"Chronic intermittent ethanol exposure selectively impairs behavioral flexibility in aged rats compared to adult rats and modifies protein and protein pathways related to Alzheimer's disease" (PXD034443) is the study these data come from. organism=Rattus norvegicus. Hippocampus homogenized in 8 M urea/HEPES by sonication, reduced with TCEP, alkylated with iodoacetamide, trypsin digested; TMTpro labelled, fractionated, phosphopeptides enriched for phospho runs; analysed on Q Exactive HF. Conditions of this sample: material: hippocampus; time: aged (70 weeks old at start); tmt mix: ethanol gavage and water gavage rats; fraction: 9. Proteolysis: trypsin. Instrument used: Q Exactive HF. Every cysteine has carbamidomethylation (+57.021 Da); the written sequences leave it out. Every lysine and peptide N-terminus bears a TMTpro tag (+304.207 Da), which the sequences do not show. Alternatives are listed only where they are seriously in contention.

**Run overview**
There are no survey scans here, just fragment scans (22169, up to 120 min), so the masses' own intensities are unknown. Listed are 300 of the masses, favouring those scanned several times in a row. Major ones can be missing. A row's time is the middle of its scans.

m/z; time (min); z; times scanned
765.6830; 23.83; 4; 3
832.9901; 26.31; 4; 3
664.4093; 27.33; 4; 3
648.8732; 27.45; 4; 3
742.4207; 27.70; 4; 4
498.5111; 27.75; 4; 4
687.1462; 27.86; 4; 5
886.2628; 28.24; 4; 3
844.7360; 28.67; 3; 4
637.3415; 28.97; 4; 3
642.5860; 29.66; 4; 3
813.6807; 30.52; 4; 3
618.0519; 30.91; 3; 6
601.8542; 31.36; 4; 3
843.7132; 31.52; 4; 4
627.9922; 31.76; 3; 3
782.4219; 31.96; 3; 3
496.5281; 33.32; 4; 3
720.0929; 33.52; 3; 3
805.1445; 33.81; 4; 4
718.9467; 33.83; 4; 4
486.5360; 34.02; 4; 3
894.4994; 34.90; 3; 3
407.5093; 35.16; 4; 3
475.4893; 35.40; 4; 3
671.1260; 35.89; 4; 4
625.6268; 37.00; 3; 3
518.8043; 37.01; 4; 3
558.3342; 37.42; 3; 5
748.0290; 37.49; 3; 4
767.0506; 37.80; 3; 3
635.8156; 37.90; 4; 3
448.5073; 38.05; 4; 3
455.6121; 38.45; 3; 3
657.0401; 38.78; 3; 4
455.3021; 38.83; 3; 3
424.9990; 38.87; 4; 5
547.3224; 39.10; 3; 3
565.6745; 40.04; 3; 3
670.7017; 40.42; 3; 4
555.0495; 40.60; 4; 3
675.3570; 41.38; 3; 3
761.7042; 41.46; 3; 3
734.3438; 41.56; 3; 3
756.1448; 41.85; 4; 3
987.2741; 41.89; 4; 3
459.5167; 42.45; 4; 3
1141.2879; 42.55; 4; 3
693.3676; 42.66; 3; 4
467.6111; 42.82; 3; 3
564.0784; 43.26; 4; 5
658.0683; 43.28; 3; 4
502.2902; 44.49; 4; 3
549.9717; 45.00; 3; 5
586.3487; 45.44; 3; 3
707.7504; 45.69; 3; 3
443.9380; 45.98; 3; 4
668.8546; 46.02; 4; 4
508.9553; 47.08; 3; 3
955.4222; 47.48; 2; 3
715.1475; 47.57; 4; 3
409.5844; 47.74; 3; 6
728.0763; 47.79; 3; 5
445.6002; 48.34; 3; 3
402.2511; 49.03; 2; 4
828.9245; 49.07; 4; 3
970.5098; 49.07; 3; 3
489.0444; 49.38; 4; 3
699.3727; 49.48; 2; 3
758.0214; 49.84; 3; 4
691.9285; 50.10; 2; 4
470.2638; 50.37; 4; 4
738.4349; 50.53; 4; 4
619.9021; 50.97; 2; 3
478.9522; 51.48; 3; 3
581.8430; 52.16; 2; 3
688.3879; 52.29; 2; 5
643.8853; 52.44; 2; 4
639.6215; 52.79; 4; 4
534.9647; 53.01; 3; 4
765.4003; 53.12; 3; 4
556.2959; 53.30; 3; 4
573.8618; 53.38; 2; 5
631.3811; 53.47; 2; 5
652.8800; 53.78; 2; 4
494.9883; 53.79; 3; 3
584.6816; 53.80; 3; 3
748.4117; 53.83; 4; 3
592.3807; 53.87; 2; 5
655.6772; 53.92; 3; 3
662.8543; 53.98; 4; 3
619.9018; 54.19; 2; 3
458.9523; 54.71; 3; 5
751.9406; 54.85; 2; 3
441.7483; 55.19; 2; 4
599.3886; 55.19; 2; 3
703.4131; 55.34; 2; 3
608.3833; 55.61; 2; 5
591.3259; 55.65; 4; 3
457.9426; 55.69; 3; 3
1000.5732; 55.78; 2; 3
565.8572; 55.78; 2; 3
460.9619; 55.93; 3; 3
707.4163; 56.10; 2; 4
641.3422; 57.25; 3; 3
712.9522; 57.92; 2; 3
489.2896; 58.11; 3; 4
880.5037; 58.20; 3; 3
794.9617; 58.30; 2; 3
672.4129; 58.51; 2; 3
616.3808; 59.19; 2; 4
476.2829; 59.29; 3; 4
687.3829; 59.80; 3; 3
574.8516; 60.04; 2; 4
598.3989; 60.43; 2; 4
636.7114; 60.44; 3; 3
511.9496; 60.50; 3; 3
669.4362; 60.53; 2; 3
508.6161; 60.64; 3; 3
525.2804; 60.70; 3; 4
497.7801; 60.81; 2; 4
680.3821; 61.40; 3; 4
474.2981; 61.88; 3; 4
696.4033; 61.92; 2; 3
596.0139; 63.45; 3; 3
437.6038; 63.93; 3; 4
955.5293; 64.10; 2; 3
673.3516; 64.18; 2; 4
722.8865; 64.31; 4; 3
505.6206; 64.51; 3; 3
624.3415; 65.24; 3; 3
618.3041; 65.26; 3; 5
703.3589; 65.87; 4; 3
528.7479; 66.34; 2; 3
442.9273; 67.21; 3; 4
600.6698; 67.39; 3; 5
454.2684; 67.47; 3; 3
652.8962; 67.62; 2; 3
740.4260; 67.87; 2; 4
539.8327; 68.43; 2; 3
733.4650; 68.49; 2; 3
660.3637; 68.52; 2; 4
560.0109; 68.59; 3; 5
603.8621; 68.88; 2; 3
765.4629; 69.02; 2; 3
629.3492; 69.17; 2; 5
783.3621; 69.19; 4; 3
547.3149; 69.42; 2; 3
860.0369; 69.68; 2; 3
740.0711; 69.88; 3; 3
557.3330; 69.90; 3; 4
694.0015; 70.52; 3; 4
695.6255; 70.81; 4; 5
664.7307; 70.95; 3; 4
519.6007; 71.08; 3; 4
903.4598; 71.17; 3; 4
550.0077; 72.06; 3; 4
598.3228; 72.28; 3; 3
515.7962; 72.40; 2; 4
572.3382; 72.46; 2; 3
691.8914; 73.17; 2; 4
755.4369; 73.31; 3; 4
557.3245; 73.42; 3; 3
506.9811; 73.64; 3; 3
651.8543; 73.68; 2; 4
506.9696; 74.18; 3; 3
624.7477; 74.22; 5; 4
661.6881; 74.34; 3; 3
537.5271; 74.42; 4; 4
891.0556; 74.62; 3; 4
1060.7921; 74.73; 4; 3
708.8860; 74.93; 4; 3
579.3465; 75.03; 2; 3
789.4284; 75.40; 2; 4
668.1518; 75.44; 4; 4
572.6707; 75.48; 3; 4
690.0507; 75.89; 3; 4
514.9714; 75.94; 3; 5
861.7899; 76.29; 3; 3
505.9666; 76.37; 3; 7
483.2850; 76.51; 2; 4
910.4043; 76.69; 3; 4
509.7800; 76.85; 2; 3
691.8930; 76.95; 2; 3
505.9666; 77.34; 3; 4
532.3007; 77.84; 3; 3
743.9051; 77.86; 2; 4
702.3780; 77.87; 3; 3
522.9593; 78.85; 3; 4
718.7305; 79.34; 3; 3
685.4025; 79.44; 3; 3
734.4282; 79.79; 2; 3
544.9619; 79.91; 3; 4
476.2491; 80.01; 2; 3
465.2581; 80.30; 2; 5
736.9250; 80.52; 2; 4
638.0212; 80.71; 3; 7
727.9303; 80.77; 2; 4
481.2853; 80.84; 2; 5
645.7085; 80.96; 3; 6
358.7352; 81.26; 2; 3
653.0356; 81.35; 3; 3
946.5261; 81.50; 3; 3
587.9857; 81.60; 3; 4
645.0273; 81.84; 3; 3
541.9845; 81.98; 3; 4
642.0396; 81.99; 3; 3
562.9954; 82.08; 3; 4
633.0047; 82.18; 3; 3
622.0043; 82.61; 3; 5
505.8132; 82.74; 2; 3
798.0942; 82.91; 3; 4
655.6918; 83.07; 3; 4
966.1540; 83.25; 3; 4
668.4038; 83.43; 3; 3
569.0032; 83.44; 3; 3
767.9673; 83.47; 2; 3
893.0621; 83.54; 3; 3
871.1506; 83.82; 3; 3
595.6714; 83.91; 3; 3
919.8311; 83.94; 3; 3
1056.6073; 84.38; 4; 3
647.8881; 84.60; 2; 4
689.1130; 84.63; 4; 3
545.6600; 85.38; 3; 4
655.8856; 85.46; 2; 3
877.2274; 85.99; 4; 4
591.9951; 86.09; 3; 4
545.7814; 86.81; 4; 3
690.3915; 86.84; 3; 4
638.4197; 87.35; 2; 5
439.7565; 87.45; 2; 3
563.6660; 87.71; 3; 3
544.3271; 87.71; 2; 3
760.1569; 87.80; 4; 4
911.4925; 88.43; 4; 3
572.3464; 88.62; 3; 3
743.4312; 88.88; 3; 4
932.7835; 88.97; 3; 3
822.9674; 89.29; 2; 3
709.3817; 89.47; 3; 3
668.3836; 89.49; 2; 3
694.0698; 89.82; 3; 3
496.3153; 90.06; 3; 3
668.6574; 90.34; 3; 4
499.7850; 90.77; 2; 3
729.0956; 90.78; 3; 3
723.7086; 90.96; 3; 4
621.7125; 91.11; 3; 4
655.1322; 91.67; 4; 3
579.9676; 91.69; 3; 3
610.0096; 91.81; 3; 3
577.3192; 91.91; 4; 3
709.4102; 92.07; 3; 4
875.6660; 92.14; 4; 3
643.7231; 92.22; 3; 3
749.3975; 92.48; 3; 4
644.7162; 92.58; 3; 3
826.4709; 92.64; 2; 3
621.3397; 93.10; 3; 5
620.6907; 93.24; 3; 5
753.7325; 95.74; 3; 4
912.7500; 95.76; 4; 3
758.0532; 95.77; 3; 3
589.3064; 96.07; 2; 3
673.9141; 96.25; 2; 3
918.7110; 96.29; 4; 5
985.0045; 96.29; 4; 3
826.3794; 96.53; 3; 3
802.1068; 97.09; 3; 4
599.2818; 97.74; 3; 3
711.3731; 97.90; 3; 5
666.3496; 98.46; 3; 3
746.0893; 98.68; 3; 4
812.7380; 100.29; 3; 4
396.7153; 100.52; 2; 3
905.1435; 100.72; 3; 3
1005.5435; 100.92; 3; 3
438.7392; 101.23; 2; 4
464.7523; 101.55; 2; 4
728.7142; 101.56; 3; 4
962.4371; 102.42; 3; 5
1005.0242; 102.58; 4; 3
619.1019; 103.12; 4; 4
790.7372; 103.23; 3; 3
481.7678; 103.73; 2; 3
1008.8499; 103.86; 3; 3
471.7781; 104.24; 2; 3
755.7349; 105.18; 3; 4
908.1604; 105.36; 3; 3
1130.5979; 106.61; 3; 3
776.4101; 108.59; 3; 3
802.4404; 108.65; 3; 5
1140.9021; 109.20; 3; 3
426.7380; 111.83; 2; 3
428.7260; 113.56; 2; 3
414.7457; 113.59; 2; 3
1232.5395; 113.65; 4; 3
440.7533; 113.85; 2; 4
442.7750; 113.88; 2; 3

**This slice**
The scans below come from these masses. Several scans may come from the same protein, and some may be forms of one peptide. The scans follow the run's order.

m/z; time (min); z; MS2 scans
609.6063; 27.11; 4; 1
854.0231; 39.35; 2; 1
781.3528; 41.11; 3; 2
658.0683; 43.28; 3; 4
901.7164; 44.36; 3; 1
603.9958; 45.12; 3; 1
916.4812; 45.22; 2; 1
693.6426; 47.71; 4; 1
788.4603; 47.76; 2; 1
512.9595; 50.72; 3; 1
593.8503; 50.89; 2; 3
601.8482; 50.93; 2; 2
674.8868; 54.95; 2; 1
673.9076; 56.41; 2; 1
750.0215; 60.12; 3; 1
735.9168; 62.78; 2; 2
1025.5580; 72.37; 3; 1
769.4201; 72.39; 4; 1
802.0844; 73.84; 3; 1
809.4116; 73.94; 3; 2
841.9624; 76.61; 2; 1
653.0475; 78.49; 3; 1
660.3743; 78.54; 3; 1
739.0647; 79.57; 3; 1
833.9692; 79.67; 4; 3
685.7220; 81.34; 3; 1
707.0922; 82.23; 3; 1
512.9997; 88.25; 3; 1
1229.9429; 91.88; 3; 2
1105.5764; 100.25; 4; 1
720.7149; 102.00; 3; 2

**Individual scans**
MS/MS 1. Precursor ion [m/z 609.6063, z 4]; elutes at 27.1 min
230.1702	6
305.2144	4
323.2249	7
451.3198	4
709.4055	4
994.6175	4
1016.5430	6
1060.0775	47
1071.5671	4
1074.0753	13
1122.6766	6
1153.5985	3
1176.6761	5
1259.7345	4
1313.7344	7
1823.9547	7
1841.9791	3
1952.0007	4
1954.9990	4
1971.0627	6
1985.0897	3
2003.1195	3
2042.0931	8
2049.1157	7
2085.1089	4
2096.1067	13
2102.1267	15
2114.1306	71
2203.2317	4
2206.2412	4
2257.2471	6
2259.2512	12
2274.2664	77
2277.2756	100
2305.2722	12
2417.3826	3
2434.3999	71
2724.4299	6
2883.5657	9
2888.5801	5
Best candidate: no reliable match

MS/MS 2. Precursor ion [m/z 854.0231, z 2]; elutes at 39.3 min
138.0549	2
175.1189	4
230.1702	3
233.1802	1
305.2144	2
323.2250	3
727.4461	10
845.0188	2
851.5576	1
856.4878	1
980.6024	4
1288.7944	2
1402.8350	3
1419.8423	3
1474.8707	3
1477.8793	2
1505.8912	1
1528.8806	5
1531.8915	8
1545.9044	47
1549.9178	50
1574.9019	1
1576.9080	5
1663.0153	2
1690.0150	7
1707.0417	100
Best candidate: NKEPLGATIR
Reliability: very likely, 90%
Peak identities:
- 175.1189: y1
- 727.4461: y7
- 856.4878: y8
- 1288.7944: y9
- 851.5576: b2
- 980.6024: b3
- 1419.8423: b8
- 845.0188: parent-18^2
- 1707.0417: parent
- 305.2144: intact tag

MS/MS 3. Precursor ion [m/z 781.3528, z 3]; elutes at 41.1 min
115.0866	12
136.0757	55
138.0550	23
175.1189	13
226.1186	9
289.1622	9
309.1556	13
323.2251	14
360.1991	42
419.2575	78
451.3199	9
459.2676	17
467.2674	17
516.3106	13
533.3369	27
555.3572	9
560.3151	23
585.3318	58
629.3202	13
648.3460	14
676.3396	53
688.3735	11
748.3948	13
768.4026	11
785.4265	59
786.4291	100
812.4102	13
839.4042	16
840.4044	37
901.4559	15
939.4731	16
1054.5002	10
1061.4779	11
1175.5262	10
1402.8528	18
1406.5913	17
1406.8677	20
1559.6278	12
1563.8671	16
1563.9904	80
Best candidate: NPCYVDDNCDPQTVANR
Reliability: near certain, 99%
Peak identities:
- 175.1189: y1
- 289.1622: y2
- 360.1991: y3
- 459.2676: y4
- 560.3151: y5
- 688.3735: y6
- 785.4265: y7
- 419.2575: b1
- 516.3106: b2
- 676.3396: b3
- 839.4042: b4
- 768.4026: y7-17
- 648.3460: a3
- 226.1186: internal PQ
- 136.0757: imm. Y

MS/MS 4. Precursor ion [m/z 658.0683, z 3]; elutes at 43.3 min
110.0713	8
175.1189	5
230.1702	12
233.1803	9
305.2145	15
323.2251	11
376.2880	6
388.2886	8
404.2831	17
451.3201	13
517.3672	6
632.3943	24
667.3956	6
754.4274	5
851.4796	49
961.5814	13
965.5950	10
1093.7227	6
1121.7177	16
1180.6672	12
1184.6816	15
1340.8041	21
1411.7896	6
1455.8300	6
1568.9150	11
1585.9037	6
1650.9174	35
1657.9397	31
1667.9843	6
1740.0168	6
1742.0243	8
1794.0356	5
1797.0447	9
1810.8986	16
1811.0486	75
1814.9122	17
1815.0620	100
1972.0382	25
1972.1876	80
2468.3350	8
Best candidate: VLDGKPSSEK
Reliability: near certain, 99%
Peak identities:
- 451.3201: y1
- 667.3956: y3
- 754.4274: y4
- 851.4796: y5
- 1340.8041: y7
- 1455.8300: y8
- 1568.9150: y9
- 404.2831: b1
- 517.3672: b2
- 632.3943: b3
- 1121.7177: b5
- 376.2880: a1
- 1093.7227: a5
- 1972.1876: parent
- 305.2145: intact tag

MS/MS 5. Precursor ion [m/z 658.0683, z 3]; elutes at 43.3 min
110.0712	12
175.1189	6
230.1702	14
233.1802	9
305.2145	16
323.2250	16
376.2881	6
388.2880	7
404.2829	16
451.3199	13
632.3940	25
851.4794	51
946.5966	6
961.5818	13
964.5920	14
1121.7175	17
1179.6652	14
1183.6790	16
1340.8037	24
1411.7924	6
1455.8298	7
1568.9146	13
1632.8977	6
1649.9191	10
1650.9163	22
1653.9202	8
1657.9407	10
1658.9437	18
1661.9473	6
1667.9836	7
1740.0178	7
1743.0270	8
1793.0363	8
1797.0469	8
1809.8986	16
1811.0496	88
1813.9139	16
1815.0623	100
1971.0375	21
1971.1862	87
Same precursor as scan 4 and at about the same time. The peaks in common include scan 4's b1, b3, b5, y1, y5, y7, y8 and y9.
Best candidate: VLDGKPSSEK
Reliability: near certain, 99%
Peak identities:
- 451.3199: y1
- 851.4794: y5
- 1340.8037: y7
- 1455.8298: y8
- 1568.9146: y9
- 404.2829: b1
- 632.3940: b3
- 1121.7175: b5
- 376.2881: a1
- 305.2145: intact tag

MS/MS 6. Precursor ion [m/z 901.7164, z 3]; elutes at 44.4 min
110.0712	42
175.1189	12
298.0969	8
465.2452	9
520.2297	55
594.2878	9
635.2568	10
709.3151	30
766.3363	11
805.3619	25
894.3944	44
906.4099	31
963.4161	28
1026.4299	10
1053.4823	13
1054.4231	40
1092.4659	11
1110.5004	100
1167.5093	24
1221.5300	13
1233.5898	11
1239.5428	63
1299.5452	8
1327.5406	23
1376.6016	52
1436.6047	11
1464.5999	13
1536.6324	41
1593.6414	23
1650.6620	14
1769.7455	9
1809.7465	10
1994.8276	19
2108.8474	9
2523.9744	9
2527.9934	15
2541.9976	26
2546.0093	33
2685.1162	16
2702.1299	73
Best candidate: CEDGQCICHEGFTGLDCGQR
Reliability: near certain, 99%
Peak identities:
- 175.1189: y1
- 520.2297: y4
- 635.2568: y5
- 805.3619: y7
- 906.4099: y8
- 1053.4823: y9
- 1110.5004: y10
- 1239.5428: y11
- 1376.6016: y12
- 1536.6324: y13
- 1809.7465: y15
- 1994.8276: y17
- 465.2452: b1
- 594.2878: b2
- 709.3151: b3
- 766.3363: b4
- 894.3944: b5
- 1054.4231: b6
- 1167.5093: b7
- 1327.5406: b8
- 1464.5999: b9
- 1593.6414: b10
- 1650.6620: b11
- 1092.4659: b16^2
- 1221.5300: y11-18
- 1026.4299: b15-17^2
- 1299.5452: a8
- 1436.6047: a9
- 298.0969: internal CH
- 110.0712: imm. H

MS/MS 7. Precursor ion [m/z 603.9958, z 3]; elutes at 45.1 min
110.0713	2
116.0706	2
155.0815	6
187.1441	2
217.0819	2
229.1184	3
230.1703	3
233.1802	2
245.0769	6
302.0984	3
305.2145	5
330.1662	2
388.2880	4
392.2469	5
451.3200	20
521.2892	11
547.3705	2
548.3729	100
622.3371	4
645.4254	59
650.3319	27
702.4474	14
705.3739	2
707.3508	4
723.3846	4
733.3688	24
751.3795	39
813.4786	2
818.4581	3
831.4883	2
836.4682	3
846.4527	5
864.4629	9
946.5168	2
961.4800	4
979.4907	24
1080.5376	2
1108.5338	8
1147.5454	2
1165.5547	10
Best candidate: SEETLDEGPPK
Reliability: near certain, 99%
Peak identities:
- 451.3200: y1
- 548.3729: y2
- 645.4254: y3
- 702.4474: y4
- 831.4883: y5
- 946.5168: y6
- 392.2469: b1
- 521.2892: b2
- 650.3319: b3
- 751.3795: b4
- 864.4629: b5
- 979.4907: b6
- 1108.5338: b7
- 1165.5547: b8
- 813.4786: y5-18
- 733.3688: b4-18
- 846.4527: b5-18
- 961.4800: b6-18
- 1147.5454: b8-18
- 622.3371: a3
- 723.3846: a4
- 836.4682: a5
- 1080.5376: a7
- 155.0815: internal GP
- 217.0819: internal DE-28
- 229.1184: internal LD
- 245.0769: internal DE
- 302.0984: internal DEG
- 330.1662: internal TLD
- 305.2145: intact tag

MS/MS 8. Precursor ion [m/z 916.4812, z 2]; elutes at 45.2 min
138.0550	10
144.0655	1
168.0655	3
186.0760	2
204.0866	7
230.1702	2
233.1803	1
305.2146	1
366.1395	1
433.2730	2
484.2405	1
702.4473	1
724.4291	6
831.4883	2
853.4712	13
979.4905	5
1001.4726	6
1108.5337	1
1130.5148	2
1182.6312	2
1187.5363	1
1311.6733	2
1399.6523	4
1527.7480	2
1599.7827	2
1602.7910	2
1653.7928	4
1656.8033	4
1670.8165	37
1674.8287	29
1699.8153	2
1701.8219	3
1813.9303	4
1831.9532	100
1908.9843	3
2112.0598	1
Best candidate: SEETLDEGPPK, carrying a sodium ion in place of a proton (+21.982 Da) at an undetermined site
Reliability: toss-up, 40%
Peak identities:
- 702.4473: y4
- 853.4712: y5
- 1182.6312: y8
- 1311.6733: y9
- 979.4905: b6
- 1130.5148: b7
- 1187.5363: b8
- 1831.9532: parent
- 305.2146: intact tag

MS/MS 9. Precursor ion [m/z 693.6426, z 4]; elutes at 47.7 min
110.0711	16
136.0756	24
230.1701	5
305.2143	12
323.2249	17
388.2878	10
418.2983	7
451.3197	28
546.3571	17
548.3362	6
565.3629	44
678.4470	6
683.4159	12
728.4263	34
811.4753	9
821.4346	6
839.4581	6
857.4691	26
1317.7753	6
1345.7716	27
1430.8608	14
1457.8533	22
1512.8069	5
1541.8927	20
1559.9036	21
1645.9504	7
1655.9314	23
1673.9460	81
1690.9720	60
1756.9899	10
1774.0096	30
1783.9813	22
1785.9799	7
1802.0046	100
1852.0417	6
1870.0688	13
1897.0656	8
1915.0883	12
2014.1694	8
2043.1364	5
Best candidate: NRFSLVPHNYGLVLYENK
Reliability: toss-up, 60%
Peak identities:
- 451.3197: y1
- 565.3629: y2
- 857.4691: y4
- 1802.0046: b13
- 1915.0883: b14
- 548.3362: y2-17
- 839.4581: y4-18
- 1783.9813: b13-18
- 1897.0656: b14-18
- 1774.0096: a13
- 110.0711: imm. H
- 136.0756: imm. Y
- 305.2143: intact tag

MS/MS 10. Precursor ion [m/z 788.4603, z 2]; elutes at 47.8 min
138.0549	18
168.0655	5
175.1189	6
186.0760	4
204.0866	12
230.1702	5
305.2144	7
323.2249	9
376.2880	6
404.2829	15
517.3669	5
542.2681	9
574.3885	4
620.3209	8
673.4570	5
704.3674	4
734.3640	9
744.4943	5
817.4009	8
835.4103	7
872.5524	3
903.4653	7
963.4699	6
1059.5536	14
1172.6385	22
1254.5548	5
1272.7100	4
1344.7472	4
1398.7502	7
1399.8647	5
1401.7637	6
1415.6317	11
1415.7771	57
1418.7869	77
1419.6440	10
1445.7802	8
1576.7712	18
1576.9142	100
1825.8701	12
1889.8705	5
Best candidate: VIGVAQGSQVTGR
Reliability: near certain, 99%
Peak identities:
- 175.1189: y1
- 704.3674: y7
- 903.4653: y9
- 1059.5536: y11
- 1172.6385: y12
- 404.2829: b1
- 517.3669: b2
- 574.3885: b3
- 673.4570: b4
- 744.4943: b5
- 872.5524: b6
- 376.2880: a1
- 305.2144: intact tag

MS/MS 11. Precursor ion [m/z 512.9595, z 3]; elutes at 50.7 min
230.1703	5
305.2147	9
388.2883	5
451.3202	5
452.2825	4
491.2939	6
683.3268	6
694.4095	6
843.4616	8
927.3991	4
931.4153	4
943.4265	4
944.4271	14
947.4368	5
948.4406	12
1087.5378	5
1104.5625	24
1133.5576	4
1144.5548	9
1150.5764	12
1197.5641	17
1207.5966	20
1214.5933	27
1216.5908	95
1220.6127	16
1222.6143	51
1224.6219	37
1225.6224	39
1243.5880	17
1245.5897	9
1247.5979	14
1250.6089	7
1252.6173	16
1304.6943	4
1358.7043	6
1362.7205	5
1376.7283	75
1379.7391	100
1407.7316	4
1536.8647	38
Best candidate: unassigned

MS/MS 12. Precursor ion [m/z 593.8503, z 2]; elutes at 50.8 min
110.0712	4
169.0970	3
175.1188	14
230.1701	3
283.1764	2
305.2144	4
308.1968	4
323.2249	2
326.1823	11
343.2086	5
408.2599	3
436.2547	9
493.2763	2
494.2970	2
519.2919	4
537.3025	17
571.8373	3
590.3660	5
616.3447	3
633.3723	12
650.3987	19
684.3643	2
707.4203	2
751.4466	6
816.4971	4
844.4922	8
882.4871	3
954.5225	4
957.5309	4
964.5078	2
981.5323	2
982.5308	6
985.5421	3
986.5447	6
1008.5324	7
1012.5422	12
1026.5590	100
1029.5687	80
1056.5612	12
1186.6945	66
Best candidate: MTPPLPAR
Reliability: near certain, 99%
Peak identities:
- 175.1188: y1
- 343.2086: y3
- 650.3987: y6
- 751.4466: y7
- 436.2547: b1
- 537.3025: b2
- 844.4922: b5
- 326.1823: y3-17
- 633.3723: y6-17
- 519.2919: b2-18
- 616.3447: b3-18
- 408.2599: a1
- 816.4971: a5
- 1186.6945: parent
- 308.1968: internal PPL
- 305.2144: intact tag

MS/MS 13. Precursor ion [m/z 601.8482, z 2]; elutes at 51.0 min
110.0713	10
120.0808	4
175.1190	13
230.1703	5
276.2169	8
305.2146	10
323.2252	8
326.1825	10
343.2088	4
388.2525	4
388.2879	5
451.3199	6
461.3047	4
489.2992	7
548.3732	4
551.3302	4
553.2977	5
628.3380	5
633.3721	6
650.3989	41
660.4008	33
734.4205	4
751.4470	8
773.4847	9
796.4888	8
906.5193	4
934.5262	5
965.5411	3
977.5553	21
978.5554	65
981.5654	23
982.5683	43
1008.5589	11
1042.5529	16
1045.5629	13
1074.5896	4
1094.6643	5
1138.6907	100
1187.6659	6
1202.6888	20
Compared with scan 12, the neutral mass is about 16.00 Da heavier. Shared peaks include that scan's y1, y3, y6 and y7. Shifted by that mass: that scan's b2 to 553.2977.
Best candidate: M[+15.9949]TPPLPAR
Reliability: near certain, 99%
Peak identities:
- 175.1190: y1
- 343.2088: y3
- 650.3989: y6
- 751.4470: y7
- 553.2977: b2
- 326.1825: y3-17
- 633.3721: y6-17
- 734.4205: y7-17
- 489.2992: b2-64
- 796.4888: b5-64
- 1202.6888: parent
- 305.2146: intact tag

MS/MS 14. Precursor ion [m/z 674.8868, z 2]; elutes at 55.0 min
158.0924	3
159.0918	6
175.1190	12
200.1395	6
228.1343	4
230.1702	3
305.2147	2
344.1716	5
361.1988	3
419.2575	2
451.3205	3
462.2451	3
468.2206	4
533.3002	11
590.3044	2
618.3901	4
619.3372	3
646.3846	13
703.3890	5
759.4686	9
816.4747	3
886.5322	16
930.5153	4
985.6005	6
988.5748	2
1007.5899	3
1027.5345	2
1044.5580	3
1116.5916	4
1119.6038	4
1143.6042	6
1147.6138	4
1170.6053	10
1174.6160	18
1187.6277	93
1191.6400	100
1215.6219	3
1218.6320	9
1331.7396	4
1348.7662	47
Best candidate: NNIIQTWR
Reliability: near certain, 99%
Peak identities:
- 175.1190: y1
- 361.1988: y2
- 462.2451: y3
- 590.3044: y4
- 703.3890: y5
- 816.4747: y6
- 930.5153: y7
- 419.2575: b1
- 533.3002: b2
- 646.3846: b3
- 759.4686: b4
- 988.5748: b6
- 158.0924: y1-17
- 344.1716: y2-17
- 618.3901: a3
- 1348.7662: parent
- 159.0918: imm. W
- 305.2147: intact tag

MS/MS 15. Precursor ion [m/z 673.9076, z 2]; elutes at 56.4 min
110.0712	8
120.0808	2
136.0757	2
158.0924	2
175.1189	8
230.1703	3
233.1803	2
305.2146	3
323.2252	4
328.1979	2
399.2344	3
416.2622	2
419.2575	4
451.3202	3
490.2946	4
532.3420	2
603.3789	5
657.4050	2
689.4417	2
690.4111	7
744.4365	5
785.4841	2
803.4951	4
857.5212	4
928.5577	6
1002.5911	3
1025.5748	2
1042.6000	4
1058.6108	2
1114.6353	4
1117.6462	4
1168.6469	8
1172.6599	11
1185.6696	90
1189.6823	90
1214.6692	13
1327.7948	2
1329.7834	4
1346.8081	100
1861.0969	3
Best candidate: NALSLQAGLR
Reliability: near certain, 99%
Peak identities:
- 175.1189: y1
- 416.2622: y4
- 657.4050: y6
- 744.4365: y7
- 857.5212: y8
- 928.5577: y9
- 419.2575: b1
- 490.2946: b2
- 603.3789: b3
- 690.4111: b4
- 803.4951: b5
- 1002.5911: b7
- 158.0924: y1-17
- 328.1979: y3-17
- 399.2344: y4-17
- 785.4841: b5-18
- 1346.8081: parent
- 305.2146: intact tag

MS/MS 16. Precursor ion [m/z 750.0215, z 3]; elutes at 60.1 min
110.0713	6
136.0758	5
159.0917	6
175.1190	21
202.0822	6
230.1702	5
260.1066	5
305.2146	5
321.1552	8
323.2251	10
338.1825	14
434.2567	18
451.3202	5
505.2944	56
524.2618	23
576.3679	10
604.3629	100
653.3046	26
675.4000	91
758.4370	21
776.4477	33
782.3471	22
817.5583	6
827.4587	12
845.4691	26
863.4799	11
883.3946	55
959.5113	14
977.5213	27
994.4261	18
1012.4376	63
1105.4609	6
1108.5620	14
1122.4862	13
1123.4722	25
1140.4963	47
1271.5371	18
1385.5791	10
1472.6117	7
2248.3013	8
Best candidate: EAVATSNMQETEEWYR
Reliability: near certain, 99%
Peak identities:
- 175.1190: y1
- 338.1825: y2
- 524.2618: y3
- 653.3046: y4
- 782.3471: y5
- 883.3946: y6
- 1012.4376: y7
- 1140.4963: y8
- 1271.5371: y9
- 1385.5791: y10
- 1472.6117: y11
- 434.2567: b1
- 505.2944: b2
- 604.3629: b3
- 675.4000: b4
- 776.4477: b5
- 863.4799: b6
- 977.5213: b7
- 1108.5620: b8
- 321.1552: y2-17
- 994.4261: y7-18
- 1122.4862: y8-18
- 1123.4722: y8-17
- 758.4370: b5-18
- 845.4691: b6-18
- 959.5113: b7-18
- 576.3679: a3
- 202.0822: internal SN
- 260.1066: internal MQ
- 136.0758: imm. Y
- 159.0917: imm. W
- 305.2146: intact tag

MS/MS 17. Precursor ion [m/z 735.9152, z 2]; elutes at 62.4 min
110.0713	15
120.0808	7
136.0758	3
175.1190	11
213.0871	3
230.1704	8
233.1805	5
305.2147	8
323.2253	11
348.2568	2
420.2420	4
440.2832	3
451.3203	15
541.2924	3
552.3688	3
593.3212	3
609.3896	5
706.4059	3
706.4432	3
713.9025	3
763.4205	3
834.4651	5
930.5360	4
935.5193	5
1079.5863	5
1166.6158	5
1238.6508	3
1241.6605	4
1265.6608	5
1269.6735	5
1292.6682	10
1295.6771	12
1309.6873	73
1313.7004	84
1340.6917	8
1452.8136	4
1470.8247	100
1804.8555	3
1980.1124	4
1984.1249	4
Best candidate: SGSGLGATFTLR
Reliability: very likely, 90%
Peak identities:
- 175.1190: y1
- 1079.5863: y11
- 593.3212: b4
- 706.4059: b5
- 763.4205: b6
- 834.4651: b7
- 935.5193: b8
- 1470.8247: parent
- 120.0808: imm. F
- 305.2147: intact tag

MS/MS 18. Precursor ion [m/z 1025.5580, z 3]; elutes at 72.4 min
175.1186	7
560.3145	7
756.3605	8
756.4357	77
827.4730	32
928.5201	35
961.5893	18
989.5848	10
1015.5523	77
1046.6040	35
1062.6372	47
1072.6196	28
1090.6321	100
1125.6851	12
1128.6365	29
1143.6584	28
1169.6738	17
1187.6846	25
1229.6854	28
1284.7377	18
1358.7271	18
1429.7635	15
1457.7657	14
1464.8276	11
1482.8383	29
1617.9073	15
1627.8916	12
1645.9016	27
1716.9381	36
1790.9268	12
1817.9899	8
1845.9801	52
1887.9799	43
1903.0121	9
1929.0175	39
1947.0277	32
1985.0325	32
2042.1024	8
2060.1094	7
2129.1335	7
Best candidate: RPLGNFTPPPTYAETLSTAPVASQVR
Reliability: near certain, 99%
Peak identities:
- 175.1186: y1
- 560.3145: y5
- 756.4357: y7
- 827.4730: y8
- 928.5201: y9
- 1015.5523: y10
- 1128.6365: y11
- 1229.6854: y12
- 1358.7271: y13
- 1429.7635: y14
- 1790.9268: y17
- 1887.9799: y18
- 1985.0325: y19
- 989.5848: b6
- 1090.6321: b7
- 1187.6846: b8
- 1284.7377: b9
- 1482.8383: b11
- 1645.9016: b12
- 1716.9381: b13
- 1845.9801: b14
- 1947.0277: b15
- 2060.1094: b16
- 1072.6196: b7-18
- 1169.6738: b8-18
- 1464.8276: b11-18
- 1627.8916: b12-18
- 1929.0175: b15-18
- 2042.1024: b16-18
- 2129.1335: b17-18
- 961.5893: a6
- 1062.6372: a7
- 1617.9073: a12
- 1817.9899: a14

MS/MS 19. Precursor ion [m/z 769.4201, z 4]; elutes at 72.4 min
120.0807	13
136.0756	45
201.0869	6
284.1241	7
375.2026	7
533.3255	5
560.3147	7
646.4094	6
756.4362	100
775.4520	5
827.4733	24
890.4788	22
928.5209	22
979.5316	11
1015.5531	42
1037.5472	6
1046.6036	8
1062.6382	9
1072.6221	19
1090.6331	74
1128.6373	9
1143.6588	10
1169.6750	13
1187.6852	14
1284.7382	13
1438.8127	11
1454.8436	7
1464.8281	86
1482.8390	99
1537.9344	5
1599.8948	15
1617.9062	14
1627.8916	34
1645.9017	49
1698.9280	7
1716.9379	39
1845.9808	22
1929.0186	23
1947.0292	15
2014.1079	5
The same neutral mass as scan 18, in a different charge state and at about the same time. The peaks in common include scan 18's b14, b15, y5, y7, y8, y9, y10 and y11.
Best candidate: RPLGNFTPPPTYAETLSTAPVASQVR
Reliability: near certain, 99%
Peak identities:
- 560.3147: y5
- 756.4362: y7
- 827.4733: y8
- 928.5209: y9
- 1015.5531: y10
- 1128.6373: y11
- 1090.6331: b7
- 1187.6852: b8
- 1284.7382: b9
- 1482.8390: b11
- 1645.9017: b12
- 1716.9379: b13
- 1845.9808: b14
- 1947.0292: b15
- 1072.6221: b7-18
- 1169.6750: b8-18
- 1464.8281: b11-18
- 1627.8916: b12-18
- 1698.9280: b13-18
- 1929.0186: b15-18
- 1062.6382: a7
- 1454.8436: a11
- 1617.9062: a12
- 201.0869: internal AE
- 120.0807: imm. F
- 136.0756: imm. Y

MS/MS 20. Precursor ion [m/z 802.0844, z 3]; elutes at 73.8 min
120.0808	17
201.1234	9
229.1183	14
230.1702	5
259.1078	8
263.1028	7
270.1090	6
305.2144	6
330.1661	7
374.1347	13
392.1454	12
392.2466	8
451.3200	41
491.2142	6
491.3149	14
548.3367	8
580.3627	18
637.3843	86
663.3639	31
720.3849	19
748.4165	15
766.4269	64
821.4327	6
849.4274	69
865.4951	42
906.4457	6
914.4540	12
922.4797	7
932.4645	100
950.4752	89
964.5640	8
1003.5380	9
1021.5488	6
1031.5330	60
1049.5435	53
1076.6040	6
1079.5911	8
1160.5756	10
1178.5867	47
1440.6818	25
Best candidate: SVGDGETVEFDVVEGEK
Reliability: near certain, 99%
Peak identities:
- 451.3200: y1
- 580.3627: y2
- 637.3843: y3
- 766.4269: y4
- 865.4951: y5
- 964.5640: y6
- 1079.5911: y7
- 392.2466: b1
- 491.3149: b2
- 548.3367: b3
- 663.3639: b4
- 720.3849: b5
- 849.4274: b6
- 950.4752: b7
- 1049.5435: b8
- 1178.5867: b9
- 1440.6818: b11
- 748.4165: y4-18
- 932.4645: b7-18
- 1031.5330: b8-18
- 1160.5756: b9-18
- 821.4327: a6
- 922.4797: a7
- 1021.5488: a8
- 201.1234: internal TV
- 229.1183: internal VE
- 263.1028: internal FD
- 330.1661: internal ETV
- 374.1347: internal EFD-18
- 392.1454: internal EFD
- 491.2142: internal VEFD
- 120.0808: imm. F
- 305.2144: intact tag

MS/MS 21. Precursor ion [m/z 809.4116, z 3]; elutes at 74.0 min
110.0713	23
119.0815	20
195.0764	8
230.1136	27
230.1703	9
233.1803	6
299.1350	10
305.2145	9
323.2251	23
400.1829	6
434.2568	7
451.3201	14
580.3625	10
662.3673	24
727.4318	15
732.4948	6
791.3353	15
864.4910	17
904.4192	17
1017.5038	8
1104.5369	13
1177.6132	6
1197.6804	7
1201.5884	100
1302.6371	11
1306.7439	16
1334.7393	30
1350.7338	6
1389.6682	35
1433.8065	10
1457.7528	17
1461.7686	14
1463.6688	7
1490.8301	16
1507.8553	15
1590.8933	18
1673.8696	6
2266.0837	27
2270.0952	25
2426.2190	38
Best candidate: SVGDGETVEFDVVEGEK with a sodium ion in place of a proton (+21.982 Da); the site is not settled
Reliability: toss-up, 40%
Runners-up: SSSPTAGPSTEGAEGPEEK - long shot, 15%
Different peptides fit this precursor.
Peak identities (first sequence):
- 451.3201: y1
- 580.3625: y2
- 2426.2190: parent
- 305.2145: intact tag

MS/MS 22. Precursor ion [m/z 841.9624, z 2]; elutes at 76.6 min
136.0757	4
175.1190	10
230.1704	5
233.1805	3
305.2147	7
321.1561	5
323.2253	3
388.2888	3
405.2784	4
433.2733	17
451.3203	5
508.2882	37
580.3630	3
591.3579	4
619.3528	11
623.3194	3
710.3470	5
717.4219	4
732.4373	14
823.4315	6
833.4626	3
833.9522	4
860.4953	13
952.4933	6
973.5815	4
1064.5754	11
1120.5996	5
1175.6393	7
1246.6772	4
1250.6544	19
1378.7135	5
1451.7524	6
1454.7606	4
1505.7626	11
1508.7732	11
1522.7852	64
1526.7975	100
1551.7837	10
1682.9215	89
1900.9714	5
Best candidate: QWIQISDAVYR
Reliability: near certain, 99%
Peak identities:
- 175.1190: y1
- 508.2882: y4
- 623.3194: y5
- 710.3470: y6
- 823.4315: y7
- 1064.5754: y9
- 1250.6544: y10
- 433.2733: b1
- 619.3528: b2
- 732.4373: b3
- 860.4953: b4
- 973.5815: b5
- 1175.6393: b7
- 1246.6772: b8
- 321.1561: y2-17
- 405.2784: a1
- 591.3579: a2
- 1682.9215: parent
- 136.0757: imm. Y
- 305.2147: intact tag

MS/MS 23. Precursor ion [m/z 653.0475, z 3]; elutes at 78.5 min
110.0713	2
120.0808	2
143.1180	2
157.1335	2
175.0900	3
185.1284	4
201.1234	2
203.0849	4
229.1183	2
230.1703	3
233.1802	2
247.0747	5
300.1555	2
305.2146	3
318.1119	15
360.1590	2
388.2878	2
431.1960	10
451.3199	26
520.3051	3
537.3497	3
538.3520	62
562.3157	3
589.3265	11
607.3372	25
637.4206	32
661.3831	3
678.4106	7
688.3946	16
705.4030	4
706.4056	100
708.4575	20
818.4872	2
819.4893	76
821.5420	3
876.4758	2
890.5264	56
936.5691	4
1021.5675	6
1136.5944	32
Best candidate: TNSVIAMDLAVSK
Reliability: near certain, 99%
Peak identities:
- 451.3199: y1
- 538.3520: y2
- 637.4206: y3
- 708.4575: y4
- 821.5420: y5
- 936.5691: y6
- 520.3051: b2
- 607.3372: b3
- 706.4056: b4
- 819.4893: b5
- 890.5264: b6
- 1021.5675: b7
- 1136.5944: b8
- 589.3265: b3-18
- 688.3946: b4-18
- 678.4106: a4
- 157.1335: internal IA-28
- 175.0900: internal AM-28
- 185.1284: internal IA
- 201.1234: internal DL-28
- 203.0849: internal AM
- 229.1183: internal DL
- 247.0747: internal MD
- 300.1555: internal DLA
- 318.1119: internal AMD
- 360.1590: internal MDL
- 431.1960: internal IAMD
- 305.2146: intact tag

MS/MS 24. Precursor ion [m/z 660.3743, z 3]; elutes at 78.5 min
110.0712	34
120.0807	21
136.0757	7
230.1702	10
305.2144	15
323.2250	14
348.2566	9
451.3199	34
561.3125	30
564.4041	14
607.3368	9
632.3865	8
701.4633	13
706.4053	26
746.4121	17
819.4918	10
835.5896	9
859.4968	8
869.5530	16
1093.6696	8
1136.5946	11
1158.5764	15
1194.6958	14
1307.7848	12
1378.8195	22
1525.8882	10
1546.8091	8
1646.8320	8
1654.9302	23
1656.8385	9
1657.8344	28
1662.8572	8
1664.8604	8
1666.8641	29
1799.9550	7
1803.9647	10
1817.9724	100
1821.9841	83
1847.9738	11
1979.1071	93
Best candidate: TNSVIAMDLAVSK with a sodium ion in place of a proton (+21.982 Da) (unlocalised)
Reliability: toss-up, 40%
Peak identities:
- 451.3199: y1
- 607.3368: b3
- 706.4053: b4
- 819.4918: b5
- 1158.5764: b8
- 1979.1071: parent
- 305.2144: intact tag

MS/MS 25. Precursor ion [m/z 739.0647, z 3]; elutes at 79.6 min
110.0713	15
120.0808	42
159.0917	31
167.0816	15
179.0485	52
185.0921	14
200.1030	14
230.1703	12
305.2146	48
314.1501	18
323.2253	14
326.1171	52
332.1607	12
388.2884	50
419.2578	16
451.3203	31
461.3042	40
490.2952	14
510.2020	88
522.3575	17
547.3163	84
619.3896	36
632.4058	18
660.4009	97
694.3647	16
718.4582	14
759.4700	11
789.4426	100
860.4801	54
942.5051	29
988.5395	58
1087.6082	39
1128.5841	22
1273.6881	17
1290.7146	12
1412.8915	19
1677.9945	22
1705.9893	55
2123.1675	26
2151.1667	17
Best candidate: NAGIEAQVWKPSFC
Reliability: near certain, 99%
Peak identities:
- 179.0485: y1
- 326.1171: y2
- 510.2020: y4
- 942.5051: y5
- 1128.5841: y6
- 419.2578: b1
- 490.2952: b2
- 547.3163: b3
- 660.4009: b4
- 789.4426: b5
- 860.4801: b6
- 988.5395: b7
- 1087.6082: b8
- 1273.6881: b9
- 1705.9893: b10
- 632.4058: a4
- 1677.9945: a10
- 167.0816: internal PS-18
- 185.0921: internal PS
- 200.1030: internal AQ
- 314.1501: internal PSF-18
- 332.1607: internal PSF
- 619.3896: internal WK
- 718.4582: internal VWK
- 120.0808: imm. F
- 159.0917: imm. W
- 305.2146: intact tag

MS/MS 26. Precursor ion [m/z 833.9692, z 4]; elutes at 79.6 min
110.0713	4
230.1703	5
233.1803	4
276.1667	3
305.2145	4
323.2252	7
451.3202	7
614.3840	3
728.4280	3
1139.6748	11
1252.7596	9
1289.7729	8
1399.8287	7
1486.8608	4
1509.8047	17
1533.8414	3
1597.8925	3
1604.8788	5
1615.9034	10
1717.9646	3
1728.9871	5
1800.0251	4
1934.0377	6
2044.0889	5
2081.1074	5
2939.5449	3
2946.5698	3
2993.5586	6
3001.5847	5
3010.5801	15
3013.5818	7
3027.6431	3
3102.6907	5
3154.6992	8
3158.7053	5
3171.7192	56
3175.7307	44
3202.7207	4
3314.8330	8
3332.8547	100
Best candidate: KCLELFSELAEDKENYK
Reliability: near certain, 99%
Peak identities:
- 451.3202: y1
- 614.3840: y2
- 728.4280: y3
- 1289.7729: y5
- 1533.8414: y7
- 1604.8788: y8
- 1717.9646: y9
- 1934.0377: y11
- 2081.1074: y12
- 1139.6748: b4
- 1252.7596: b5
- 1399.8287: b6
- 1486.8608: b7
- 1615.9034: b8
- 1728.9871: b9
- 1800.0251: b10
- 2044.0889: b12
- 1597.8925: b8-18
- 3332.8547: parent
- 305.2145: intact tag

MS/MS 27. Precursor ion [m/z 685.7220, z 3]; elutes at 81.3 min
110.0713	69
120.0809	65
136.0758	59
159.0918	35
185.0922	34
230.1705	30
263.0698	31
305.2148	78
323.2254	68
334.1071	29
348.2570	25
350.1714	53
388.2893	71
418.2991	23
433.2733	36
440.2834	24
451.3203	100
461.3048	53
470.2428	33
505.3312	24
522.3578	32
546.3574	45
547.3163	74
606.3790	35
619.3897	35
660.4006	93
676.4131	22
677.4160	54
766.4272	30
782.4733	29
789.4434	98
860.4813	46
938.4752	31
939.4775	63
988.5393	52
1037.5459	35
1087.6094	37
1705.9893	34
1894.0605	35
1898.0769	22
Relative to scan 25, this peptide measures about 160.03 Da lighter. The peaks in common include that scan's b3, b4, b5, b6, b7, b8 and b10. Shifted by that mass: that scan's y4 to 350.1714 (y3 here), y5 to 782.4733 (y4 here).
Best candidate: NAGIEAQVWKPSF
Reliability: near certain, 99%
Peak identities:
- 350.1714: y3
- 782.4733: y4
- 547.3163: b3
- 660.4006: b4
- 789.4434: b5
- 860.4813: b6
- 988.5393: b7
- 1087.6094: b8
- 1705.9893: b10
- 120.0809: imm. F
- 159.0918: imm. W
- 305.2148: intact tag

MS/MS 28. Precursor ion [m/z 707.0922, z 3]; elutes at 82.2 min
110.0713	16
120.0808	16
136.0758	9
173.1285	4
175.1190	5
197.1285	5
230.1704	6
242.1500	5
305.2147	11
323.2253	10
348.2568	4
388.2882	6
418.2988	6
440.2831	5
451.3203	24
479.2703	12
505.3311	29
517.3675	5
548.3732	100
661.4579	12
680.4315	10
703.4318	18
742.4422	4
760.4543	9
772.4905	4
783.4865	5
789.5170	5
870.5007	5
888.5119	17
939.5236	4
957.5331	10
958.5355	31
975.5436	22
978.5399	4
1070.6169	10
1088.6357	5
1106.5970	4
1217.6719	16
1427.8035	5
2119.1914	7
Best candidate: SLPTGQSIEIQLPK
Reliability: near certain, 99%
Peak identities:
- 451.3203: y1
- 548.3732: y2
- 661.4579: y3
- 789.5170: y4
- 505.3311: b2
- 703.4318: b4
- 760.4543: b5
- 888.5119: b6
- 975.5436: b7
- 1088.6357: b8
- 1217.6719: b9
- 772.4905: y4-17
- 742.4422: b5-18
- 870.5007: b6-18
- 957.5331: b7-18
- 1070.6169: b8-18
- 242.1500: internal IQ
- 305.2147: intact tag

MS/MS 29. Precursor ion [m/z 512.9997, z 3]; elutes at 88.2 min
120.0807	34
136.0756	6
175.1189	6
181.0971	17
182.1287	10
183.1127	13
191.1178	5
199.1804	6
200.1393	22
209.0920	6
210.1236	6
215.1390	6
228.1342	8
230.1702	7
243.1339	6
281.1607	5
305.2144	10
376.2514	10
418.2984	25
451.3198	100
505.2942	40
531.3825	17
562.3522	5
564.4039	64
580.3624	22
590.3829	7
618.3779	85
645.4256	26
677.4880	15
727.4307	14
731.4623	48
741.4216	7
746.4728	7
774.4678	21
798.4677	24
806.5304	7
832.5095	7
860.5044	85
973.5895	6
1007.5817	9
Best candidate: AELLEIIK
Reliability: near certain, 99%
Peak identities:
- 451.3198: y1
- 564.4039: y2
- 677.4880: y3
- 806.5304: y4
- 376.2514: b1
- 505.2942: b2
- 618.3779: b3
- 731.4623: b4
- 860.5044: b5
- 973.5895: b6
- 590.3829: a3
- 832.5095: a5
- 215.1390: internal EL-28
- 243.1339: internal EL
- 305.2144: intact tag

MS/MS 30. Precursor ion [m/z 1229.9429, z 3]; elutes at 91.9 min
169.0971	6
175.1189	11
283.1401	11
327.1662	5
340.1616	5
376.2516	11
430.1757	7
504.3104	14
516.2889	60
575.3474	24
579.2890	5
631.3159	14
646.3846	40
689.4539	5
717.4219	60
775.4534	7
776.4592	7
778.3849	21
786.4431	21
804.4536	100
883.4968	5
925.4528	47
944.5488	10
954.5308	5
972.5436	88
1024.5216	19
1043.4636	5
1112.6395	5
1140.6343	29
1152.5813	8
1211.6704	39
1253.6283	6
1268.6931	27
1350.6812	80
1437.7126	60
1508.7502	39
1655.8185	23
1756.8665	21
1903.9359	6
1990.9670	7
Best candidate: AQAAASPAPAAGP[+15.9949]GQMSFTFASPTQVFFDGANVR
Reliability: likely, 75%
Runners-up: AQAAASPAPAAGPGQM[+15.9949]SFTFASPTQVFFDGANVR - long shot, 25%
Same sequence; the site is what is uncertain.
Peak identities (first sequence):
- 175.1189: y1
- 516.2889: y5
- 631.3159: y6
- 778.3849: y7
- 925.4528: y8
- 1024.5216: y9
- 1152.5813: y10
- 1253.6283: y11
- 1350.6812: y12
- 1437.7126: y13
- 1508.7502: y14
- 1655.8185: y15
- 1756.8665: y16
- 1903.9359: y17
- 1990.9670: y18
- 376.2516: b1
- 504.3104: b2
- 575.3474: b3
- 646.3846: b4
- 717.4219: b5
- 804.4536: b6
- 972.5436: b8
- 1140.6343: b10
- 1211.6704: b11
- 1268.6931: b12
- 786.4431: b6-18
- 883.4968: b7-18
- 954.5308: b8-18
- 776.4592: a6
- 944.5488: a8
- 1112.6395: a10
- 169.0971: internal PA
- 327.1662: internal PTQ
- 430.1757: internal P[+15.9949]GQM

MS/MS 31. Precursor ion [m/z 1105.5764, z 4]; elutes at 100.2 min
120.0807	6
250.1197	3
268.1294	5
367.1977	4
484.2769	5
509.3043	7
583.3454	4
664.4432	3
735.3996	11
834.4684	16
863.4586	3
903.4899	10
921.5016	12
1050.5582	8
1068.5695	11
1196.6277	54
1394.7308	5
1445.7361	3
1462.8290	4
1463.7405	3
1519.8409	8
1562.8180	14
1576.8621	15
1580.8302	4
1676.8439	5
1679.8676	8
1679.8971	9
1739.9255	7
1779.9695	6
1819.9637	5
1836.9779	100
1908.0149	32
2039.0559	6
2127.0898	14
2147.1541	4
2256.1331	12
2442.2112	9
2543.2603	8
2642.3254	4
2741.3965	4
Best candidate: GFPEVSFQPTSVVVVTWESMAPYGGPSGSLVEEGKR
Reliability: very likely, 90%
Peak identities:
- 664.4432: y3
- 1462.8290: y11
- 1519.8409: y12
- 1576.8621: y13
- 1739.9255: y14
- 1836.9779: y15
- 1908.0149: y16
- 2039.0559: y17
- 509.3043: b2
- 735.3996: b4
- 834.4684: b5
- 921.5016: b6
- 1068.5695: b7
- 1196.6277: b8
- 1394.7308: b10
- 1580.8302: b12
- 1679.8971: b13
- 1819.9637: y15-17
- 903.4899: b6-18
- 1050.5582: b7-18
- 1463.7405: b11-18
- 1562.8180: b12-18
- 2147.1541: b17-18
- 484.2769: internal PTSVV
- 583.3454: internal PTSVVV
- 120.0807: imm. F

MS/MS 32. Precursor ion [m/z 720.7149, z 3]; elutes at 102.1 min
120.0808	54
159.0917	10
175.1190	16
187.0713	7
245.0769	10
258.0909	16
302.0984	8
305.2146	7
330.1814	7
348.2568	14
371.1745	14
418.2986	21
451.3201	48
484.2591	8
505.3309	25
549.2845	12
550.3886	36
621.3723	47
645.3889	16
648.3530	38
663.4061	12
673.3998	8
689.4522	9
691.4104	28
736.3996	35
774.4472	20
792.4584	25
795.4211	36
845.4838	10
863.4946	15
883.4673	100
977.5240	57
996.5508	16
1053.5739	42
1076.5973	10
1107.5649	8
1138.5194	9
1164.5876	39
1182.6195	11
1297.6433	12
Best candidate: LSWTADEGIFDSFVIR
Reliability: near certain, 99%
Peak identities:
- 175.1190: y1
- 621.3723: y5
- 736.3996: y6
- 883.4673: y7
- 996.5508: y8
- 1053.5739: y9
- 1182.6195: y10
- 1297.6433: y11
- 418.2986: b1
- 505.3309: b2
- 691.4104: b3
- 792.4584: b4
- 863.4946: b5
- 1107.5649: b7
- 1164.5876: b8
- 673.3998: b3-18
- 774.4472: b4-18
- 845.4838: b5-18
- 187.0713: internal AD
- 245.0769: internal DE
- 302.0984: internal DEG
- 120.0808: imm. F
- 159.0917: imm. W
- 305.2146: intact tag

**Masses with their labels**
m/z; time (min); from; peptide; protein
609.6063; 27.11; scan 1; not assigned; -
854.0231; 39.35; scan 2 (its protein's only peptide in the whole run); NKEPLGATIR; Mpp3 (rests on one peptide)
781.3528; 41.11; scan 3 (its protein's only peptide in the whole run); NPCYVDDNCDPQTVANR; Aldh3b1 (rests on one peptide)
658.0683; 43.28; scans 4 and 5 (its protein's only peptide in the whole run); VLDGKPSSEK; Zfp532 (rests on one peptide)
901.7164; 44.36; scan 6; CEDGQCICHEGFTGLDCGQR; Tnc
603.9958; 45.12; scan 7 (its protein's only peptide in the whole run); SEETLDEGPPK; Fkbp3 (rests on one peptide)
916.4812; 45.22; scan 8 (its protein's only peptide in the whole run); SEETLDEGPPK plus a sodium ion in place of a proton (+21.982 Da), site not determined (only a guess); Fkbp3, if the peptide is right (rests on one peptide)
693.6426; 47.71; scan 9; NRFSLVPHNYGLVLYENK (uncertain); Niban2, if the peptide is right
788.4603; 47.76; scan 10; VIGVAQGSQVTGR; Pa2g4
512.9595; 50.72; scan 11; not assigned; -
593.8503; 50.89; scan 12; MTPPLPAR; Gfap
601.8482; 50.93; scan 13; M[+15.9949]TPPLPAR; Gfap
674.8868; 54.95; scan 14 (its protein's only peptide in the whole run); NNIIQTWR; Gars1 (rests on one peptide)
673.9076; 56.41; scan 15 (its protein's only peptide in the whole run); NALSLQAGLR; Cacna1c (rests on one peptide)
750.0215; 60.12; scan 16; EAVATSNMQETEEWYR; Gfap
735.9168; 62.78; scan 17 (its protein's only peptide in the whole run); SGSGLGATFTLR; Mrpl19 (rests on one peptide)
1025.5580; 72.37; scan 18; RPLGNFTPPPTYAETLSTAPVASQVR; Synpo
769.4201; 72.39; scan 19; RPLGNFTPPPTYAETLSTAPVASQVR; Synpo
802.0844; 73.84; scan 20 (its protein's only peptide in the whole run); SVGDGETVEFDVVEGEK; Ybx1 (or a close relative) (rests on one peptide)
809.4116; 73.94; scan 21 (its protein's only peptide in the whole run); SVGDGETVEFDVVEGEK with a sodium ion in place of a proton (+21.982 Da); the site is not settled (only a guess); Ybx1 (or a close relative), if the peptide is right (rests on one peptide)
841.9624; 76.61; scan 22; QWIQISDAVYR; Niban2
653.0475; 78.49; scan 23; TNSVIAMDLAVSK; Nid1
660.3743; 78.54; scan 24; TNSVIAMDLAVSK plus a sodium ion in place of a proton (+21.982 Da), site not determined (only a guess); Nid1, if the peptide is right
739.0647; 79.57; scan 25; NAGIEAQVWKPSFC; Synpo
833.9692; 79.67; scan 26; KCLELFSELAEDKENYK; Hsp90ab1
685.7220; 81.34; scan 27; NAGIEAQVWKPSF; Synpo
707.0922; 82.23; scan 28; SLPTGQSIEIQLPK; Tnc
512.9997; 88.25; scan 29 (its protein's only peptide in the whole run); AELLEIIK; Dhx32 (rests on one peptide)
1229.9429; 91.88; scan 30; AQAAASPAPAAGP[+15.9949]GQMSFTFASPTQVFFDGANVR (site uncertain); Atp5f1d
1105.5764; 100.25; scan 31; GFPEVSFQPTSVVVVTWESMAPYGGPSGSLVEEGKR; Nid1
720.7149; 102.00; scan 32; LSWTADEGIFDSFVIR; Tnc

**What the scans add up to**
- Scans 6, 28 and 32: 3 peptides of Tenascin (Tnc, A0A8I6ARC1). These scans cover residues 573-592, 1020-1033 and 1639-1654 of its 2202 residues.
- Scans 12, 13 and 16: 2 peptides of Glial fibrillary acidic protein (Gfap, P47819). These scans cover residues 40-47 and 241-256 of its 430 residues.
- Scans 18, 19, 25 and 27: 3 peptides of Synaptopodin (Synpo, Q9Z327). These scans cover residues 543-568 and 916-929 of its 931 residues.
- Scans 23 and 31: 2 peptides of Nidogen 1 (Nid1, F1LM84). These scans cover residues 141-176 and 1169-1181 of its 1246 residues. Scan 24 may belong here too.